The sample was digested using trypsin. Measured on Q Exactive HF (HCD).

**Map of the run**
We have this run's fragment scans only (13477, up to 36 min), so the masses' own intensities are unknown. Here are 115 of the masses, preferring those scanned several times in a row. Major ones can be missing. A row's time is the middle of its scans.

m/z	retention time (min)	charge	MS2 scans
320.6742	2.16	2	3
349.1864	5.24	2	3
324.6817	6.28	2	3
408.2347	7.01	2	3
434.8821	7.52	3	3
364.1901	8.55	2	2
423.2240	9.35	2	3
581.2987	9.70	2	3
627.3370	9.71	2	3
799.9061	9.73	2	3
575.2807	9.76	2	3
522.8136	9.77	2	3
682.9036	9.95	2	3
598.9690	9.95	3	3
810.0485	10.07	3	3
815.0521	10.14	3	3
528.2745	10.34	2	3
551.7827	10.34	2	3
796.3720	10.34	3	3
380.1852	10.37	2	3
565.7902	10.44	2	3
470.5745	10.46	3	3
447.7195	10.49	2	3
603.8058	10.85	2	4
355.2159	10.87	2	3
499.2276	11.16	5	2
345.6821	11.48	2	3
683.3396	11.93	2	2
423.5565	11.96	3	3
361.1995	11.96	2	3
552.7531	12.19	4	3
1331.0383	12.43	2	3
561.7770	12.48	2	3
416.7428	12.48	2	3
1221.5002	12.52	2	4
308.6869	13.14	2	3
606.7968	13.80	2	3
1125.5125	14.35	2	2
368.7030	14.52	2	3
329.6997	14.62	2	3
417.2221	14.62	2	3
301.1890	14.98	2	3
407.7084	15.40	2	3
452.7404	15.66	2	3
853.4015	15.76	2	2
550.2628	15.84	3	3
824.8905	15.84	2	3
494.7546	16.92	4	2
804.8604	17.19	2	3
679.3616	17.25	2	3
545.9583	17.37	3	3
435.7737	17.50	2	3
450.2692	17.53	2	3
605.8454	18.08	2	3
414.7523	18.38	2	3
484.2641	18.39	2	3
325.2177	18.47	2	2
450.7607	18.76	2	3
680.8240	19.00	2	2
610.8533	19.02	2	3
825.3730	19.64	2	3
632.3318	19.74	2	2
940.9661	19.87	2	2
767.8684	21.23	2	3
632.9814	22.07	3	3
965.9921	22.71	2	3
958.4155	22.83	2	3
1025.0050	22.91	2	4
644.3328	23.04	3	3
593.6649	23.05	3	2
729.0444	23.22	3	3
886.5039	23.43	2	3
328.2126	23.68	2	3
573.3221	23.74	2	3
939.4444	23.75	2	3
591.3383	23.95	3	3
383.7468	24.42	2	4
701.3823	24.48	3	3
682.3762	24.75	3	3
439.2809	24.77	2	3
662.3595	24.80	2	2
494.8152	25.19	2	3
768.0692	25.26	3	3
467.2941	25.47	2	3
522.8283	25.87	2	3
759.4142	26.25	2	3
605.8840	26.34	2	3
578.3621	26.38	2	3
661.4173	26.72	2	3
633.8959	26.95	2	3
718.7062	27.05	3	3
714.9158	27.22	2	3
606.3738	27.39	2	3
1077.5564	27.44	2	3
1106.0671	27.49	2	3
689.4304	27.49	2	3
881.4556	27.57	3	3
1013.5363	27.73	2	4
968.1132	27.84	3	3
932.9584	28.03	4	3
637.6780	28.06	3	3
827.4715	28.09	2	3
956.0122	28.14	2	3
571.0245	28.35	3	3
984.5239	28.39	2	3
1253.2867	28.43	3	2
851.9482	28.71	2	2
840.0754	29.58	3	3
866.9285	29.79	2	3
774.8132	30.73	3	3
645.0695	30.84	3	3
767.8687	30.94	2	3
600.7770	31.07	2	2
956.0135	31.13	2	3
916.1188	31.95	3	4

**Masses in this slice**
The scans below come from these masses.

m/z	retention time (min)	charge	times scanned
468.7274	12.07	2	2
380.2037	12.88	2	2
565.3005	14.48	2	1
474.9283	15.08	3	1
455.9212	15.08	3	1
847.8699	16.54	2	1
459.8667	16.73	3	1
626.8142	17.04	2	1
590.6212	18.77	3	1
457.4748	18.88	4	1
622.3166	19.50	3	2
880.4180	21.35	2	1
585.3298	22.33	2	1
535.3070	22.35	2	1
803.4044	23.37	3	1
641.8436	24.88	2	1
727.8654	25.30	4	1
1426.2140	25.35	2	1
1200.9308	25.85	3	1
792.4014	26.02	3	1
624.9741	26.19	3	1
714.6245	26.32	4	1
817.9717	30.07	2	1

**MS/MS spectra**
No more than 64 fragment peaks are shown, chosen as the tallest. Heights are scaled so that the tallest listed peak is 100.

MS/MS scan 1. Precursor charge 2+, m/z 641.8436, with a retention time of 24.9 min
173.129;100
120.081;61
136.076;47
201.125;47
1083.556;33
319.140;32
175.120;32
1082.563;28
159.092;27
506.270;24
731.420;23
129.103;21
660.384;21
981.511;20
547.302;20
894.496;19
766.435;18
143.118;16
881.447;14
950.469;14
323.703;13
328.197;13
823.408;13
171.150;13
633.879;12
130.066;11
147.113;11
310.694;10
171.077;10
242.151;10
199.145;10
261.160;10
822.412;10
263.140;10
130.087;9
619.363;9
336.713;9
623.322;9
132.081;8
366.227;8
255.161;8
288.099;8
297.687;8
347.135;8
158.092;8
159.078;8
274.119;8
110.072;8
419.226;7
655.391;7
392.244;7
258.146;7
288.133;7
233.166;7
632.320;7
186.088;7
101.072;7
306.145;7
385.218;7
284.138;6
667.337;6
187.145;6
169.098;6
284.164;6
Fragment annotation: 175.120 y1 +R | 547.302 y4 +SWV | 660.384 y5 +I | 731.420 y6 +A | 894.496 y7 +Y | 981.511 y8 +S | 1082.563 y9 +T | 201.125 b2 +SL | 823.408 b8 | 158.092 y1-NH3 | 284.164 b3-H2O | 173.129 a2 | 274.119 int SW | 136.076 imm(Y) | 159.092 imm(W)
Proposed sequence: SLTSYAISWVR
How sure: very strong, 99%

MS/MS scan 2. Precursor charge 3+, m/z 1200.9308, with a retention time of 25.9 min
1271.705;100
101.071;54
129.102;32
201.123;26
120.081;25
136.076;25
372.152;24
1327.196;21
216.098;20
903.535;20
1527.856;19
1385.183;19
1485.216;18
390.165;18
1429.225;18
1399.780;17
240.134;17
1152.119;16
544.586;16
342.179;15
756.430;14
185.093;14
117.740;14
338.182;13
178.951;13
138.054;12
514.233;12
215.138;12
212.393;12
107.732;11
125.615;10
Fragment annotation: 338.182 y2 +YR | 1271.705 y11 | 1399.780 y12 +K | 1527.856 y13 +Q | 390.165 b4 | 372.152 b4-H2O | 101.071 imm(Q) | 136.076 imm(Y)
Proposed sequence: SSQSLENSN(+0.98)GNTYLNWYLQKPGQSPQLLIYR picked at isotope +1
How sure: very weak, 20%
Runners-up: SSQSLENSNGNTYLN(+0.98)WYLQKPGQSPQLLIYR picked at isotope +1 (very weak, 15%); SSQSLENSNGN(+0.98)TYLNWYLQKPGQSPQLLIYR picked at isotope +1 (very weak, 15%)

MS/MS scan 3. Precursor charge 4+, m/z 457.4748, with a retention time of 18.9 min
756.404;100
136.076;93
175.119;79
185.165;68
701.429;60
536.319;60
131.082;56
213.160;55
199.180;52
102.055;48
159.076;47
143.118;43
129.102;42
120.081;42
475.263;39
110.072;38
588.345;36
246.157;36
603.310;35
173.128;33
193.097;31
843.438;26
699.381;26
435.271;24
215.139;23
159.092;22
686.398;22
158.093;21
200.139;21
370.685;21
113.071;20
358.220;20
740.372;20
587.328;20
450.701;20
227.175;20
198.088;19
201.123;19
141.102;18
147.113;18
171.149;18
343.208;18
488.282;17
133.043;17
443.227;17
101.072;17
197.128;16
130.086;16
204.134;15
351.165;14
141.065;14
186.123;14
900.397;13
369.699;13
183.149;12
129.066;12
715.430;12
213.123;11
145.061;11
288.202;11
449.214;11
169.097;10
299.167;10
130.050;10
Fragment annotation: 175.119 y1 +R | 246.157 y2 +A | 488.282 y4 +LE | 603.310 y5 +D | 740.372 y6 +H | 370.685 y6++ | 900.397 y7 +C(+57.02) | 450.701 y7++ | 186.123 b1 +(+57.02)-K | 443.227 b3 +QE | 158.093 y1-NH3 | 101.072 imm(Q) | 102.055 imm(E) | 110.072 imm(H) | 133.043 imm(C(cam))
Proposed sequence: (+57.02)-KQELEEIC(+57.02)HDLEAR
How sure: strong, 85%

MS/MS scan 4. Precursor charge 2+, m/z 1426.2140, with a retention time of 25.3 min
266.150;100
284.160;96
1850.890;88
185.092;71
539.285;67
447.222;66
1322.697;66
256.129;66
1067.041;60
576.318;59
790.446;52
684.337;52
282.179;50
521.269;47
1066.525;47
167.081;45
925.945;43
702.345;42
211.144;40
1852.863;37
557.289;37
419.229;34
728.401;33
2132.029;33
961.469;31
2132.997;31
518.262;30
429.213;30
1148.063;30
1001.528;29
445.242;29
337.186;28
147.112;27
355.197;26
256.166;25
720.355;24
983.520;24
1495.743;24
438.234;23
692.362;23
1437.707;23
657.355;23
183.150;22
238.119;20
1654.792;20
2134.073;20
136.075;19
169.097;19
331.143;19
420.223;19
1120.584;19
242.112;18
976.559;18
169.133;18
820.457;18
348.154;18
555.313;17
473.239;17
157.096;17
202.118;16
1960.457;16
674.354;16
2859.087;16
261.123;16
Fragment annotation: 147.112 y1 +K | 576.318 y5 | 790.446 y7 +TL | 976.559 y9 +SV | 1120.584 y11 +GS | 1322.697 y13 +TT | 1437.707 y14 +D | 1654.792 y16 +C(+57.02)G | 1850.890 y18 +PV | 925.945 y18++ | 961.469 y19++ +A | 1066.525 y21++ +PL | 1148.063 y22++ +Y | 557.289 b6 | 720.355 b7 +Y | 1001.528 b10 +PLA | 185.092 b2-H2O | 256.129 b3-H2O | 539.285 b6-H2O | 702.345 b7-H2O | 983.520 b10-H2O | 692.362 a7 | 169.097 int AP | 183.150 int PL-CO | 211.144 int PL | 261.123 int YP | 266.150 int PSV-H2O | 282.179 int PLA | 284.160 int PSV | 331.143 int LGC(+57.02) | 355.197 int APSV | 445.242 int YPLA | 447.222 int PSVY | 657.355 int PSVYPL | 136.075 imm(Y)
Proposed sequence: TTAPSVYPLAPVC(+57.02)GDTTGSSVTLGC(+57.02)LVK
How sure: strong, 90%

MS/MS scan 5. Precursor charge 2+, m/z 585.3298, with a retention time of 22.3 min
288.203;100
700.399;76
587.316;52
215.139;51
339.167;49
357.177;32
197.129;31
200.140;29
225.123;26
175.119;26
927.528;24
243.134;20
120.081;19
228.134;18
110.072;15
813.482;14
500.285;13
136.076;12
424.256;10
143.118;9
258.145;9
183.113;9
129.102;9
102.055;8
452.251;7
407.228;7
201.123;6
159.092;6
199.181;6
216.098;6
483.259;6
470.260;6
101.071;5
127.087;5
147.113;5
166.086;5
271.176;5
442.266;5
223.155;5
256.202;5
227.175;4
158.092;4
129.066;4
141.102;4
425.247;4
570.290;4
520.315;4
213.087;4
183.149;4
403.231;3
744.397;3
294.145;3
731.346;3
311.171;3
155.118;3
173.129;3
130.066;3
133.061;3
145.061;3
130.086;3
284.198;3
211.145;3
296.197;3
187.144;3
Fragment annotation: 175.119 y1 +R | 288.203 y2 +L | 403.231 y3 +D | 500.285 y4 +P | 587.316 y5 +S | 700.399 y6 +I | 813.482 y7 +I | 927.528 y8 +N | 243.134 b2 +EL | 357.177 b3 +N | 470.260 b4 +I | 158.092 y1-NH3 | 271.176 y2-NH3 | 483.259 y4-NH3 | 570.290 y5-NH3 | 225.123 b2-H2O | 339.167 b3-H2O | 452.251 b4-H2O | 102.055 a1 | 215.139 a2 | 442.266 a4 | 173.129 int IS-CO | 183.113 int IS-H2O | 199.181 int II-CO | 200.140 int LN-CO | 201.123 int IS | 213.087 int PD | 227.175 int II | 228.134 int LN
Proposed sequence: ELNIISPDLR
How sure: very strong, 99%

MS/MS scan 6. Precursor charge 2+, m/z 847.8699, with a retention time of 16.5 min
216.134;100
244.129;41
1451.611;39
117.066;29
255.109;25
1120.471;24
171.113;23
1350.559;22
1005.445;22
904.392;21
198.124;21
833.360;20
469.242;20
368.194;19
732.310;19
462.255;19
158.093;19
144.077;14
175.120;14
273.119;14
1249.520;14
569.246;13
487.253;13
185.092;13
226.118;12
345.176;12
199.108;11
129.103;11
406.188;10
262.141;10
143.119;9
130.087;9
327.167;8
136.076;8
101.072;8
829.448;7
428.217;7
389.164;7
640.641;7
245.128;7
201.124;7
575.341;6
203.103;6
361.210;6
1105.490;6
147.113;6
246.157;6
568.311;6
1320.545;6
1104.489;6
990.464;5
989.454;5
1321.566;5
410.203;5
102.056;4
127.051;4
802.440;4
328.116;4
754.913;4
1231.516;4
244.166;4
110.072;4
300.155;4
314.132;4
Fragment annotation: 175.120 y1 +R | 246.157 y2 +A | 406.188 y3 +C(+57.02) | 569.246 y4 +Y | 732.310 y5 +Y | 833.360 y6 +T | 904.392 y7 +A | 1005.445 y8 +T | 1120.471 y9 +D | 158.093 y1-NH3 | 389.164 y3-NH3 | 136.076 imm(Y)
Proposed sequence: TSVDTADTATYYC(+57.02)AR
How sure: very strong, 99%

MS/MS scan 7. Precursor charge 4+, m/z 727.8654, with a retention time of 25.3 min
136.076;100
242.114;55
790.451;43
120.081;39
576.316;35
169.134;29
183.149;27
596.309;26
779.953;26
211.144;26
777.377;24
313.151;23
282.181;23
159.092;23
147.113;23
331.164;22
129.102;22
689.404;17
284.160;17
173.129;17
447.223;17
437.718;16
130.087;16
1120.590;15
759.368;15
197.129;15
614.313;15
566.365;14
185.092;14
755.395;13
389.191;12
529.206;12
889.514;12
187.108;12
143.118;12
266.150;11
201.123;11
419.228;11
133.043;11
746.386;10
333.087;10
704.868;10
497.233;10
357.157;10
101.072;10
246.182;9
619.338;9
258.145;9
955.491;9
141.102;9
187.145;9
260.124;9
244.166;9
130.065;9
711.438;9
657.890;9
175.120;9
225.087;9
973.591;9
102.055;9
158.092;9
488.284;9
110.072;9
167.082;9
Fragment annotation: 147.113 y1 +K | 246.182 y2 +V | 576.316 y5 +GC(+57.02)L | 689.404 y6 +L | 790.451 y7 +T | 889.514 y8 +V | 1120.590 y11 +GSS | 260.124 b2 +(+57.02)-TT | 331.164 b3 +A | 614.313 b6 +PSV | 777.377 b7 +Y | 129.102 y1-H2O | 130.087 y1-NH3 | 242.114 b2-H2O | 313.151 b3-H2O | 497.233 b5-H2O | 596.309 b6-H2O | 759.368 b7-H2O | 167.082 int PS-H2O | 169.134 int PV-CO | 173.129 int VT-CO | 183.149 int PL-CO | 185.092 int PS | 187.108 int SV | 197.129 int PV | 201.123 int VT | 211.144 int PL | 266.150 int PSV-H2O | 282.181 int PLA | 284.160 int PSV | 333.087 int C(+57.02)GD | 357.157 int PVC(+57.02) | 447.223 int PSVY | 529.206 int PVC(+57.02)GD | 133.043 imm(C(cam)) | 136.076 imm(Y)
Proposed sequence: (+57.02)-TTAPSVYPLAPVC(+57.02)GDTTGSSVTLGC(+57.02)LVK
How sure: weak, 40%

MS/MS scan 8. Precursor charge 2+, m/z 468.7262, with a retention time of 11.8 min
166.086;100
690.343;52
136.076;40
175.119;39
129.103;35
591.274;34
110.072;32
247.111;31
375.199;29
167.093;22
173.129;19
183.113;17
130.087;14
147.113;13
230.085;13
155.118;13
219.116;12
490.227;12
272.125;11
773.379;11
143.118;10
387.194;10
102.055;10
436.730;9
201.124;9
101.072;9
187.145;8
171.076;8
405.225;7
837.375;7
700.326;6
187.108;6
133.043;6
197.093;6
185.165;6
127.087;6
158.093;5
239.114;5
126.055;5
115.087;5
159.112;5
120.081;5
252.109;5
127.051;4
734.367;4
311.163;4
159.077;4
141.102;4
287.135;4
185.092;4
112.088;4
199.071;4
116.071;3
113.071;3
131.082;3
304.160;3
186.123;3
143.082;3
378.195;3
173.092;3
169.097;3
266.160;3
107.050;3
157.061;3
Fragment annotation: 175.119 y1 +R | 304.160 y2 +E | 375.199 y3 +A | 490.227 y4 +D | 591.274 y5 +T | 690.343 y6 +V | 837.375 y7 +M(+15.99) | 247.111 b2 +VM(+15.99) | 158.093 y1-NH3 | 287.135 y2-NH3 | 773.379 y7-CH4SO | 183.113 b2-CH4SO | 219.116 a2 | 436.730 precursor-CH4SO++ | 102.055 imm(E) | 112.088 imm(R-NH3)
Proposed sequence: VM(+15.99)VTDAER
How sure: very strong, 99%

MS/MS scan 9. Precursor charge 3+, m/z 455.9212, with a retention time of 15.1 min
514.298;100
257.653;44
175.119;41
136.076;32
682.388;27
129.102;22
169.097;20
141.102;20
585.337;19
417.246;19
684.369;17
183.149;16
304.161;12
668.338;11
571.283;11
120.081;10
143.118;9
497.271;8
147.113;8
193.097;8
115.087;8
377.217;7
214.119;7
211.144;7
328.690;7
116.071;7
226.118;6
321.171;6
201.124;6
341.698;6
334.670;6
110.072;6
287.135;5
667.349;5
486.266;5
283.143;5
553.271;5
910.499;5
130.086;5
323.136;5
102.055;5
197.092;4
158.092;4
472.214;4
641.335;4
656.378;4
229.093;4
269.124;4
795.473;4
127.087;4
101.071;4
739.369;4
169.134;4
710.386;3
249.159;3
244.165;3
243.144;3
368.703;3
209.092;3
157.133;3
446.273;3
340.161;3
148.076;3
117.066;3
Fragment annotation: 175.119 y1 +R | 304.161 y2 +E | 417.246 y3 +I | 514.298 y4 +P | 257.653 y4++ | 585.337 y5 +A | 682.388 y6 +P | 341.698 y6++ | 795.473 y7 +L | 910.499 y8 +D | 214.119 b2 +VN | 571.283 b5 +NKD | 684.369 b6 +L | 158.092 y1-NH3 | 287.135 y2-NH3 | 497.271 y4-NH3 | 197.092 b2-NH3 | 553.271 b5-H2O | 141.102 int PA-CO | 169.097 int PA | 183.149 int LP-CO | 211.144 int LP | 229.093 int NN | 243.144 int NK | 472.214 int NNKD | 102.055 imm(E)
Proposed sequence: VNNKDLPAPIER
How sure: very strong, 99%

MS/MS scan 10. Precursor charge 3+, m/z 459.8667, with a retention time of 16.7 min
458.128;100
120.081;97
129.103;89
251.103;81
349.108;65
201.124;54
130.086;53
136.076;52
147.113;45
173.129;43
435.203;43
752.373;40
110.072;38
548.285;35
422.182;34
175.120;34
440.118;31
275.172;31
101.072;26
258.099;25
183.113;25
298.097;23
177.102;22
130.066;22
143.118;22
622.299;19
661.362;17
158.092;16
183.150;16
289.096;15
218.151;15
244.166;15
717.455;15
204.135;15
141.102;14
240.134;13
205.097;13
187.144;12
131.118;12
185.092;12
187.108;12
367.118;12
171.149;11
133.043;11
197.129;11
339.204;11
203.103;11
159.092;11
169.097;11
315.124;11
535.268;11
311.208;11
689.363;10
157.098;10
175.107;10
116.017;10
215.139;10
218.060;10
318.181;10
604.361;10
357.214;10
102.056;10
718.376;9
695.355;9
Fragment annotation: 147.113 y1 +K | 218.151 y2 +A | 275.172 y3 +G | 435.203 y4 +C(+57.02) | 548.285 y5 +L | 695.355 y6 +F | 752.373 y7 +G | 298.097 b2 +HC(+57.02) | 458.128 b3 +C(+57.02) | 129.103 y1-H2O | 130.086 y1-NH3 | 201.124 y2-NH3 | 440.118 b3-H2O | 289.096 int C(+57.02)GA | 318.181 int GFL | 110.072 imm(H) | 120.081 imm(F) | 133.043 imm(C(cam))
Proposed sequence: HC(+57.02)C(+57.02)PAGFLC(+57.02)GAK
How sure: very strong, 99%

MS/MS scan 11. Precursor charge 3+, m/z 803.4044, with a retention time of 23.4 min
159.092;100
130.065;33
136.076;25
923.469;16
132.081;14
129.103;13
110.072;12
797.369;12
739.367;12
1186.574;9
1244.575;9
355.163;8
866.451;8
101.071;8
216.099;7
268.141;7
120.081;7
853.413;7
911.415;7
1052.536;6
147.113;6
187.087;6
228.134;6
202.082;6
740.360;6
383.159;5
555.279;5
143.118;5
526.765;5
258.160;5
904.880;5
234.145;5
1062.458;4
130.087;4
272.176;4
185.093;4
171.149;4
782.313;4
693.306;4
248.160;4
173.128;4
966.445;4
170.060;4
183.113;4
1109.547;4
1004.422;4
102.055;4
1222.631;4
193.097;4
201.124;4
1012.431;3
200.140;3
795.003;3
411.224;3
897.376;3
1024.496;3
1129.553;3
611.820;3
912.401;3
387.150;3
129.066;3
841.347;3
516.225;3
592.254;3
Fragment annotation: 147.113 y1 +K | 248.160 y2 +T | 411.224 y3 +Y | 555.279 y5 +SG | 739.367 y7 +PS | 853.413 y8 +N | 1129.553 y10 +YI | 1186.574 y11 +G | 923.469 b8 | 1109.547 b9 +W | 1222.631 b10 +I | 611.820 b10++ | 129.103 y1-H2O | 130.087 y1-NH3 | 268.141 b2-NH3 | 101.071 a1 | 185.093 int PS | 200.140 int IN-CO | 228.134 int IN | 136.076 imm(Y) | 159.092 imm(W)
Proposed sequence: QRPGQGLE(+57.02)WIGYINPSSGYTK
How sure: weak, 50%
Runners-up: (+57.02)-QRPGQGLEWIGYINPSSGYTK (very weak, 15%)
These differ only in where the modification sits.

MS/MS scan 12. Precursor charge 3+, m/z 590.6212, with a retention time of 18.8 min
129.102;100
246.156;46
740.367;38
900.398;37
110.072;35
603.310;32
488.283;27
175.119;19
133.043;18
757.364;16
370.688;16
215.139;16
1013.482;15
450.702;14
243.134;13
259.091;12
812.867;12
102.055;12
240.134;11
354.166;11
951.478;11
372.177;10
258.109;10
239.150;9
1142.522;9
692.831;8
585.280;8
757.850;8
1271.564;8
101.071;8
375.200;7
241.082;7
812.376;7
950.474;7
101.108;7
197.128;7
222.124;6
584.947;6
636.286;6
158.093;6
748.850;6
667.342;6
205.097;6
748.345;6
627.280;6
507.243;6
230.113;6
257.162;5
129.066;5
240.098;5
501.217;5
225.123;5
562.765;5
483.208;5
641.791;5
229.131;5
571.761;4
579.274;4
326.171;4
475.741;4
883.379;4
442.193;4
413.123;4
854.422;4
Compared with scan 3, the neutral mass is about 57.03 Da lighter. The peaks in common include scan 3's y1, y2, y4, y5, y6, y6++, y7 and y7++.
Fragment annotation: 175.119 y1 +R | 246.156 y2 +A | 375.200 y3 +E | 488.283 y4 +L | 603.310 y5 +D | 740.367 y6 +H | 370.688 y6++ | 900.398 y7 +C(+57.02) | 450.702 y7++ | 1013.482 y8 +I | 507.243 y8++ | 1142.522 y9 +E | 571.761 y9++ | 1271.564 y10 +E | 636.286 y10++ | 692.831 y11++ +L | 257.162 b2 +KQ | 757.364 b6 | 641.791 b10++ | 158.093 y1-NH3 | 229.131 y2-NH3 | 883.379 y7-NH3 | 442.193 y7-NH3++ | 562.765 y9-H2O++ | 627.280 y10-H2O++ | 748.345 y12-H2O++ | 812.376 y13-H2O++ | 812.867 y13-NH3++ | 239.150 b2-H2O | 240.134 b2-NH3 | 101.108 a1 | 584.947 precursor-NH3+++ | 215.139 int EL-CO | 225.123 int EL-H2O | 230.113 int QE-CO | 240.098 int QE-H2O | 241.082 int EE-H2O | 243.134 int EL | 258.109 int QE | 259.091 int EE | 354.166 int ELE-H2O | 372.177 int ELE | 413.123 int C(+57.02)HD | 501.217 int ELEE | 101.071 imm(Q) | 102.055 imm(E) | 110.072 imm(H) | 133.043 imm(C(cam)) | 585.280 precursor-NH3+++ M+1 | 748.850 y12-H2O++ M+1
Proposed sequence: KQELEEIC(+57.02)HDLEAR
How sure: very strong, 99%

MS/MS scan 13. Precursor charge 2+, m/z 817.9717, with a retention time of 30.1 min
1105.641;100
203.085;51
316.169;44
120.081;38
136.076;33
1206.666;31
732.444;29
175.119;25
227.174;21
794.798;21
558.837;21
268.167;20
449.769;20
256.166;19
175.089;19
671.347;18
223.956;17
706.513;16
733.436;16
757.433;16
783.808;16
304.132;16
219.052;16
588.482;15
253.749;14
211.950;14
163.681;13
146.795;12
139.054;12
Fragment annotation: 175.119 y1 +R | 732.444 y6 | 1105.641 y9 +PYL | 203.085 b2 +AM | 316.169 b3 +L | 175.089 a2 | 227.174 int LL | 120.081 imm(F) | 136.076 imm(Y)
Proposed sequence: AMLLTPYLPSFLLR
How sure: strong, 85%

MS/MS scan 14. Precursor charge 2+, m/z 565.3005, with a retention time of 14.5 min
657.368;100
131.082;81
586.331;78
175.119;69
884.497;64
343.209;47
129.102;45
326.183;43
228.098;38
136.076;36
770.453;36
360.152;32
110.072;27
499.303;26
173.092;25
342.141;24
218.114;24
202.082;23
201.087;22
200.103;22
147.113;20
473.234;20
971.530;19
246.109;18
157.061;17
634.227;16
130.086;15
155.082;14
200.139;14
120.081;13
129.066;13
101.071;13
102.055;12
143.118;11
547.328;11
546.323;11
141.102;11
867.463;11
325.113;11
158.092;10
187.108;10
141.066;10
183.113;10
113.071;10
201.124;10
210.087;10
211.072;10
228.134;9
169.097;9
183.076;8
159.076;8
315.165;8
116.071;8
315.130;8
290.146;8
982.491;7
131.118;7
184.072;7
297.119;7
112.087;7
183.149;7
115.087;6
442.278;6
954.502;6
Fragment annotation: 175.119 y1 +R | 343.209 y3 +PA | 442.278 y4 +V | 499.303 y5 +G | 586.331 y6 +S | 657.368 y7 +A | 770.453 y8 +L | 884.497 y9 +N | 971.530 y10 +S | 159.076 b1 +(+57.02)-T | 246.109 b2 +S | 360.152 b3 +N | 473.234 b4 +L | 158.092 y1-NH3 | 326.183 y3-NH3 | 867.463 y9-NH3 | 954.502 y10-NH3 | 228.098 b2-H2O | 342.141 b3-H2O | 131.082 a1 | 218.114 a2 | 141.102 int PA-CO | 169.097 int PA | 184.072 int SN-H2O | 200.139 int NL-CO | 202.082 int SN | 228.134 int NL | 315.165 int SNL | 112.087 imm(R-NH3)
Proposed sequence: (+57.02)-TSNLASGVPAR
How sure: strong, 85%

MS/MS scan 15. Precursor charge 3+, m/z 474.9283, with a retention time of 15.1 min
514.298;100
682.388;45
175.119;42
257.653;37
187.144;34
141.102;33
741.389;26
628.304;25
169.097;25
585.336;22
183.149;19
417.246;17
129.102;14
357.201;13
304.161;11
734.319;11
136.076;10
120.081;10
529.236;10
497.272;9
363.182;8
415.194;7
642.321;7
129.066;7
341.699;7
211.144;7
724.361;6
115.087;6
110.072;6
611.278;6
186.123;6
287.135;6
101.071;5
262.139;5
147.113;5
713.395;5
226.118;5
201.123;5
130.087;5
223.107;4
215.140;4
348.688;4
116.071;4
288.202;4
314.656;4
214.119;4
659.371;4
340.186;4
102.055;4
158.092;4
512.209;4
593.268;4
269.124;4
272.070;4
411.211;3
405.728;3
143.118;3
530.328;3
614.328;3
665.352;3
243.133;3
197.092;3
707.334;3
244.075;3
Fragment annotation: 175.119 y1 +R | 304.161 y2 +E | 417.246 y3 +I | 514.298 y4 +P | 257.653 y4++ | 585.336 y5 +A | 682.388 y6 +P | 341.699 y6++ | 214.119 b2 +VN | 628.304 b5 +NK(+57.02)D | 314.656 b5++ | 741.389 b6 +L | 158.092 y1-NH3 | 287.135 y2-NH3 | 497.272 y4-NH3 | 197.092 b2-NH3 | 611.278 b5-NH3 | 724.361 b6-NH3 | 411.211 b7-NH3++ | 186.123 a2 | 713.395 a6 | 141.102 int PA-CO | 169.097 int PA | 183.149 int LP-CO | 211.144 int LP | 215.140 int IE-CO | 243.133 int IE | 340.186 int PIE | 415.194 int NK(+57.02)D | 529.236 int NNK(+57.02)D | 102.055 imm(E)
Proposed sequence: VNNK(+57.02)DLPAPIER
How sure: very weak, 30%
Runners-up: VNNKD(+57.02)LPAPIER (very weak, 25%); (+57.02)-VNNKDLPAPIER (very weak, 15%)
These differ only in where the modification sits.

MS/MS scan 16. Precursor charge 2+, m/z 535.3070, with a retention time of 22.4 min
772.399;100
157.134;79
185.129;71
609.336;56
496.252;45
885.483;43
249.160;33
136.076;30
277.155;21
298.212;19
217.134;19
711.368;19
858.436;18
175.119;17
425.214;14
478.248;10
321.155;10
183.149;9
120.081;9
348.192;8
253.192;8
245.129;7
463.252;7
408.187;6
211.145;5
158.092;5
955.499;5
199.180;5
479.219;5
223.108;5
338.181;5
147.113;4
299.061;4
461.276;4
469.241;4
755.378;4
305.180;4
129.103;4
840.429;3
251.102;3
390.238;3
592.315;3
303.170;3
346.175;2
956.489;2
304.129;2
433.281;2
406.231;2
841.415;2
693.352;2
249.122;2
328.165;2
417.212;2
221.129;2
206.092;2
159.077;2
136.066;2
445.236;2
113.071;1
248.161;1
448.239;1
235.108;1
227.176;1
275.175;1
Fragment annotation: 175.119 y1 +R | 338.181 y2 +Y | 425.214 y3 +S | 496.252 y4 +A | 609.336 y5 +L | 772.399 y6 +Y | 885.483 y7 +I | 185.129 b2 +AL | 298.212 b3 +I | 461.276 b4 +Y | 158.092 y1-NH3 | 321.155 y2-NH3 | 408.187 y3-NH3 | 592.315 y5-NH3 | 755.378 y6-NH3 | 157.134 a2 | 433.281 a4 | 159.077 int AS | 199.180 int LI-CO | 223.108 int SY-CO | 227.176 int LI | 249.160 int IY-CO | 251.102 int SY | 277.155 int IY | 348.192 int YLA | 390.238 int LIY | 136.076 imm(Y)
Proposed sequence: ALIYLASYR
How sure: moderate, 75%

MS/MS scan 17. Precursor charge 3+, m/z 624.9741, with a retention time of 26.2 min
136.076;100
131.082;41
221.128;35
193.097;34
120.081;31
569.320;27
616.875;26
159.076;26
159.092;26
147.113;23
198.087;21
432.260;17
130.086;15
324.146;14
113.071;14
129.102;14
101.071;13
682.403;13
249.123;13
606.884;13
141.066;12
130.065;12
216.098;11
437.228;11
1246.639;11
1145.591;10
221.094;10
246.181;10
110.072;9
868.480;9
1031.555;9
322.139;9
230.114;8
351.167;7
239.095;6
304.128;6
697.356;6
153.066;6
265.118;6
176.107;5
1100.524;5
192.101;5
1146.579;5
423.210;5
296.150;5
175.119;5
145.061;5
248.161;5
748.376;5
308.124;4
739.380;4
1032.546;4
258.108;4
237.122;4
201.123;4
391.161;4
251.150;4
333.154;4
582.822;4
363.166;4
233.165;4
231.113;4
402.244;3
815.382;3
Fragment annotation: 147.113 y1 +K | 246.181 y2 +V | 432.260 y3 +W | 569.320 y4 +H | 682.403 y5 +I | 868.480 y6 +W | 1031.555 y7 +Y | 1145.591 y8 +N | 1246.639 y9 +T | 697.356 y10++ +F | 159.076 b2 +AS | 216.098 b3 +G | 129.102 y1-H2O | 130.086 y1-NH3 | 141.066 b2-H2O | 198.087 b3-H2O | 131.082 a2 | 145.061 int SG | 221.128 int TF-CO | 231.113 int TF-H2O | 237.122 int YT-CO | 249.123 int TF | 251.150 int IH | 265.118 int YT | 296.150 int HW-CO | 304.128 int GYT-H2O | 308.124 int SGY | 322.139 int GYT | 324.146 int HW | 363.166 int FTN | 437.228 int WIH | 110.072 imm(H) | 120.081 imm(F) | 136.076 imm(Y) | 159.092 imm(W)
Proposed sequence: ASGYTFTNYWIHWVK
How sure: very strong, 99%

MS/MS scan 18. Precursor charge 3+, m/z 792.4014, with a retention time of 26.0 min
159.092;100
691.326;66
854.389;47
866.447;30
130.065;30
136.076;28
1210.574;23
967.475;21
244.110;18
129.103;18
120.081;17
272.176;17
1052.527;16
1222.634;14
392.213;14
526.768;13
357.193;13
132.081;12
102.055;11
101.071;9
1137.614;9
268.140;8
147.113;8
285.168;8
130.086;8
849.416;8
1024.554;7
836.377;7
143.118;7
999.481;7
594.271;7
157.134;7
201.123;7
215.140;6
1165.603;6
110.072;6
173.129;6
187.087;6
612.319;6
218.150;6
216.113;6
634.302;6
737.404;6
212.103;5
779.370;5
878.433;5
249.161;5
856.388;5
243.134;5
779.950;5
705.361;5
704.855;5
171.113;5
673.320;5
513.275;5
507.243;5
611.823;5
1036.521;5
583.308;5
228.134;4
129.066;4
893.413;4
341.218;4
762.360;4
Fragment annotation: 147.113 y1 +K | 691.326 y7 | 854.389 y8 +Y | 967.475 y9 +I | 1210.574 y11 +GW | 285.168 b2 +QR | 737.404 b7 | 866.447 b8 +E | 1052.527 b9 +W | 526.768 b9++ | 1165.603 b10 +I | 583.308 b10++ | 1222.634 b11 +G | 611.823 b11++ | 704.855 b12++ +W | 129.103 y1-H2O | 130.086 y1-NH3 | 673.320 y7-H2O | 836.377 y8-H2O | 268.140 b2-NH3 | 849.416 b8-NH3 | 101.071 a1 | 1137.614 a10 | 143.118 int GL-CO | 171.113 int GL | 215.140 int LE-CO | 216.113 int GW-CO | 243.134 int LE | 244.110 int GW | 357.193 int WIG | 102.055 imm(E) | 136.076 imm(Y) | 159.092 imm(W) | 612.319 b11++ M+1 | 705.361 b12++ M+1
Proposed sequence: QRPGQGLEWIGWIYQGSGNTK
How sure: moderate, 75%

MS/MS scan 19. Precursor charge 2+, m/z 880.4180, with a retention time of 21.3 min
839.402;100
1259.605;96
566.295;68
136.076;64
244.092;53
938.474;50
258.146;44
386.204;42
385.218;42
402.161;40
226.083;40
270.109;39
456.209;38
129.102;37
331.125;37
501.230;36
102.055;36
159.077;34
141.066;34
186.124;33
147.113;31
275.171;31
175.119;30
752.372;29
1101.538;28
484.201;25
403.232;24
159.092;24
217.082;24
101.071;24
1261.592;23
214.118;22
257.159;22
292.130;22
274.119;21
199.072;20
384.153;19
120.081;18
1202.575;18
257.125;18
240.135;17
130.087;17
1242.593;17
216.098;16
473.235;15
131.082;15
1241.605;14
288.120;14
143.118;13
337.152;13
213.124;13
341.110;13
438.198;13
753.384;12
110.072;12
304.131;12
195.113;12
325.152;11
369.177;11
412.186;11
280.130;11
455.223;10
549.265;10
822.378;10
Fragment annotation: 147.113 y1 +K | 275.171 y2 +Q | 403.232 y3 +Q | 566.295 y4 +Y | 752.372 y5 +W | 839.402 y6 +S | 938.474 y7 +V | 1101.538 y8 +Y | 1202.575 y9 +T | 1259.605 y10 +G | 159.077 b2 +AS | 288.120 b3 +E | 402.161 b4 +N | 501.230 b5 +V | 129.102 y1-H2O | 130.087 y1-NH3 | 257.159 y2-H2O | 258.146 y2-NH3 | 385.218 y3-H2O | 386.204 y3-NH3 | 549.265 y4-NH3 | 1241.605 y10-H2O | 1242.593 y10-NH3 | 141.066 b2-H2O | 270.109 b3-H2O | 384.153 b4-H2O | 484.201 b5-NH3 | 131.082 a2 | 473.235 a5 | 186.124 int NV-CO | 199.072 int SE-H2O | 214.118 int NV | 216.098 int EN-CO | 217.082 int SE | 226.083 int EN-H2O | 244.092 int EN | 257.125 int QQ | 274.119 int SW | 292.130 int YQ | 331.125 int SEN | 101.071 imm(Q) | 102.055 imm(E) | 136.076 imm(Y) | 159.092 imm(W)
Proposed sequence: ASENVGTYVSWYQQK
How sure: very strong, 99%

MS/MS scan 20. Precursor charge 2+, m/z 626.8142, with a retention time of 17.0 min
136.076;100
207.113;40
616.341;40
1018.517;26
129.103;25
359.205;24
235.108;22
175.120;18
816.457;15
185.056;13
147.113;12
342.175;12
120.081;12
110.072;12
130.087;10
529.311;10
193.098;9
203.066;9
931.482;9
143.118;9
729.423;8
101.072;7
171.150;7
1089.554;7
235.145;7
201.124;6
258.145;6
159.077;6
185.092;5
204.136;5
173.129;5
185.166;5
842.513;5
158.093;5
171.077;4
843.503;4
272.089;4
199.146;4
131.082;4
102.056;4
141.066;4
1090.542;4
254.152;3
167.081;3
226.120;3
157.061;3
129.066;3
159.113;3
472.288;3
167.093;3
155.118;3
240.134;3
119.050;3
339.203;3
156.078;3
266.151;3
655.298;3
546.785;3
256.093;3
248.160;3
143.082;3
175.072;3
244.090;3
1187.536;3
Fragment annotation: 175.120 y1 +R | 359.205 y3 +PS | 472.288 y4 +I | 529.311 y5 +G | 616.341 y6 +S | 729.423 y7 +I | 816.457 y8 +S | 931.482 y9 +D | 1018.517 y10 +S | 1089.554 y11 +A | 235.108 b2 +YA | 158.093 y1-NH3 | 342.175 y3-NH3 | 207.113 a2 | 131.082 int AS-CO | 141.066 int AS-H2O | 159.077 int AS | 167.081 int PS-H2O | 173.129 int SI-CO | 175.072 int SD-CO | 185.056 int SD-H2O | 185.092 int PS | 201.124 int SI | 203.066 int SD | 240.134 int ISG-H2O | 258.145 int ISG | 136.076 imm(Y)
Proposed sequence: YASDSISGIPSR
How sure: very strong, 99%

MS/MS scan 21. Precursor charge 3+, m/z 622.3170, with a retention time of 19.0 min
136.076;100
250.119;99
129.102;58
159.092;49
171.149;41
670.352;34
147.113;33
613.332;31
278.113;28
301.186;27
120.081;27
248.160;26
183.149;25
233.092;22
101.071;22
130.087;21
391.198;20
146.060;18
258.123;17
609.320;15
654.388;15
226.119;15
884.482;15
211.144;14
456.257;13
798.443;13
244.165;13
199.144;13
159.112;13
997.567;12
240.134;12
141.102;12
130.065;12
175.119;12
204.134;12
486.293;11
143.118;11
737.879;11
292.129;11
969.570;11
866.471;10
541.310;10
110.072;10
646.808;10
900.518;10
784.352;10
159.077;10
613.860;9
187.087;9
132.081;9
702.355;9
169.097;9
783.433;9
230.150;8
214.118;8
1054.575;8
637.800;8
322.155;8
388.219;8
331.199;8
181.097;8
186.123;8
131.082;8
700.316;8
Fragment annotation: 147.113 y1 +K | 244.165 y2 +P | 331.199 y3 +S | 613.332 y6 +PGQ | 798.443 y7 +K(+57.02) | 1054.575 y9 +QQ | 609.320 y10++ +Y | 702.355 y11++ +W | 737.879 y12++ +A | 278.113 b2 +NY | 391.198 b3 +L | 129.102 y1-H2O | 130.087 y1-NH3 | 250.119 a2 | 101.071 imm(Q) | 136.076 imm(Y) | 159.092 imm(W)
Proposed sequence: NYLAWYQQK(+57.02)PGQSPK
How sure: moderate, 65%

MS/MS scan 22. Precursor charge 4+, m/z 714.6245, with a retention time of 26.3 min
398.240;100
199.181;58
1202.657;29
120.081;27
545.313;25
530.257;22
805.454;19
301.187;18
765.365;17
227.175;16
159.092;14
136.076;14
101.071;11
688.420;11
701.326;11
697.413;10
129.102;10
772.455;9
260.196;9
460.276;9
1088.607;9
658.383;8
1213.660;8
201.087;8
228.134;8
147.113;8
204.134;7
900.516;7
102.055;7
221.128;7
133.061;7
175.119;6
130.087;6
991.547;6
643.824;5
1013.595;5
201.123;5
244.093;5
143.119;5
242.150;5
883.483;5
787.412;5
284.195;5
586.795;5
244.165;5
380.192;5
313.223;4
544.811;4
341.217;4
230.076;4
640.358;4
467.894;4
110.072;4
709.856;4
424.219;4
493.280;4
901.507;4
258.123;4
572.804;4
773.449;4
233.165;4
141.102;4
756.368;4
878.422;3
Fragment annotation: 147.113 y1 +K | 260.196 y2 +L | 460.276 y4 +AE | 772.455 y7 +AQI | 900.516 y8 +Q | 1013.595 y9 +L | 1213.660 y11 +AE | 530.257 b9++ | 586.795 b10++ +L | 643.824 b11++ +N | 701.326 b12++ +D | 467.894 b12+++ | 765.365 b13++ +Q | 129.102 y1-H2O | 130.087 y1-NH3 | 883.483 y8-NH3 | 756.368 b13-H2O++ | 101.071 imm(Q) | 102.055 imm(E)
Proposed sequence: (+57.02)-RKLEGDSTDLNDQIAELQAQIAELK
How sure: very weak, 20%
Runners-up: RKLE(+57.02)GDSTDLNDQIAELQAQIAELK (very weak, 15%); RK(+57.02)LEGDSTDLNDQIAELQAQIAELK (very weak, 10%); RKLEGDSTD(+57.02)LNDQIAELQAQIAELK (very weak, 10%)
These differ only in where the modification sits.

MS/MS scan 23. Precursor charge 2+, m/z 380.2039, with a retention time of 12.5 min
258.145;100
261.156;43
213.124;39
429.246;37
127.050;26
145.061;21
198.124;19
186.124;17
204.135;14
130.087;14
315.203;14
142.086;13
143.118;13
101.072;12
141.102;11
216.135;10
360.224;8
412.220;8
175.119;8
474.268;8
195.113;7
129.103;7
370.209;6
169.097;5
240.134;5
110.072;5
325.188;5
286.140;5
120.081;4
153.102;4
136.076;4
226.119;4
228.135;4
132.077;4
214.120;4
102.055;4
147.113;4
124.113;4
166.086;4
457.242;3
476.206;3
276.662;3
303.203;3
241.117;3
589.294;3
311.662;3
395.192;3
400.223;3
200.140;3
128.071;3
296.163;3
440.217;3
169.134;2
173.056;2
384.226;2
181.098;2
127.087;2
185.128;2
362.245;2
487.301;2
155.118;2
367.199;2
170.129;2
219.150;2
Fragment annotation: 147.113 y1 +K | 204.135 y2 +G | 261.156 y3 +G | 589.294 y7 | 258.145 b2 +(+57.02)-LS | 412.220 b4 +PG | 129.103 y1-H2O | 130.087 y1-NH3 | 186.124 y2-H2O | 166.086 y4-NH3++ | 240.134 b2-H2O | 143.118 a1 | 384.226 a4
Proposed sequence: (+57.02)-LSPGSGGK
How sure: strong, 90%

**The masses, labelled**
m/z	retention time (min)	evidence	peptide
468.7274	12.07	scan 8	VM(+15.99)VTDAER
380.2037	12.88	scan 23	(+57.02)-LSPGSGGK
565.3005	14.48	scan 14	(+57.02)-TSNLASGVPAR
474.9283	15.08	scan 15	VNNK(+57.02)DLPAPIER (only a guess)
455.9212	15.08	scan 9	VNNKDLPAPIER
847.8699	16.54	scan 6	TSVDTADTATYYC(+57.02)AR
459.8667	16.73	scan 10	HC(+57.02)C(+57.02)PAGFLC(+57.02)GAK
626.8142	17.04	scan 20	YASDSISGIPSR
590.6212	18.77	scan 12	KQELEEIC(+57.02)HDLEAR
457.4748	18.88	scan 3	(+57.02)-KQELEEIC(+57.02)HDLEAR
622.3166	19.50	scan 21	NYLAWYQQK(+57.02)PGQSPK (uncertain)
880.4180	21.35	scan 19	ASENVGTYVSWYQQK
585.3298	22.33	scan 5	ELNIISPDLR
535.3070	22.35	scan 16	ALIYLASYR (uncertain)
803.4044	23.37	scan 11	QRPGQGLE(+57.02)WIGYINPSSGYTK (uncertain)
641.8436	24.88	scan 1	SLTSYAISWVR
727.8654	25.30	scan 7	(+57.02)-TTAPSVYPLAPVC(+57.02)GDTTGSSVTLGC(+57.02)LVK (only a guess)
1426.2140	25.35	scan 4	TTAPSVYPLAPVC(+57.02)GDTTGSSVTLGC(+57.02)LVK
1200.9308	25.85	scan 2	SSQSLENSN(+0.98)GNTYLNWYLQKPGQSPQLLIYR picked at isotope +1 (only a guess)
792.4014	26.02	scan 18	QRPGQGLEWIGWIYQGSGNTK (uncertain)
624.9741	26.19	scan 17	ASGYTFTNYWIHWVK
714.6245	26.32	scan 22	(+57.02)-RKLEGDSTDLNDQIAELQAQIAELK (only a guess)
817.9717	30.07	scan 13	AMLLTPYLPSFLLR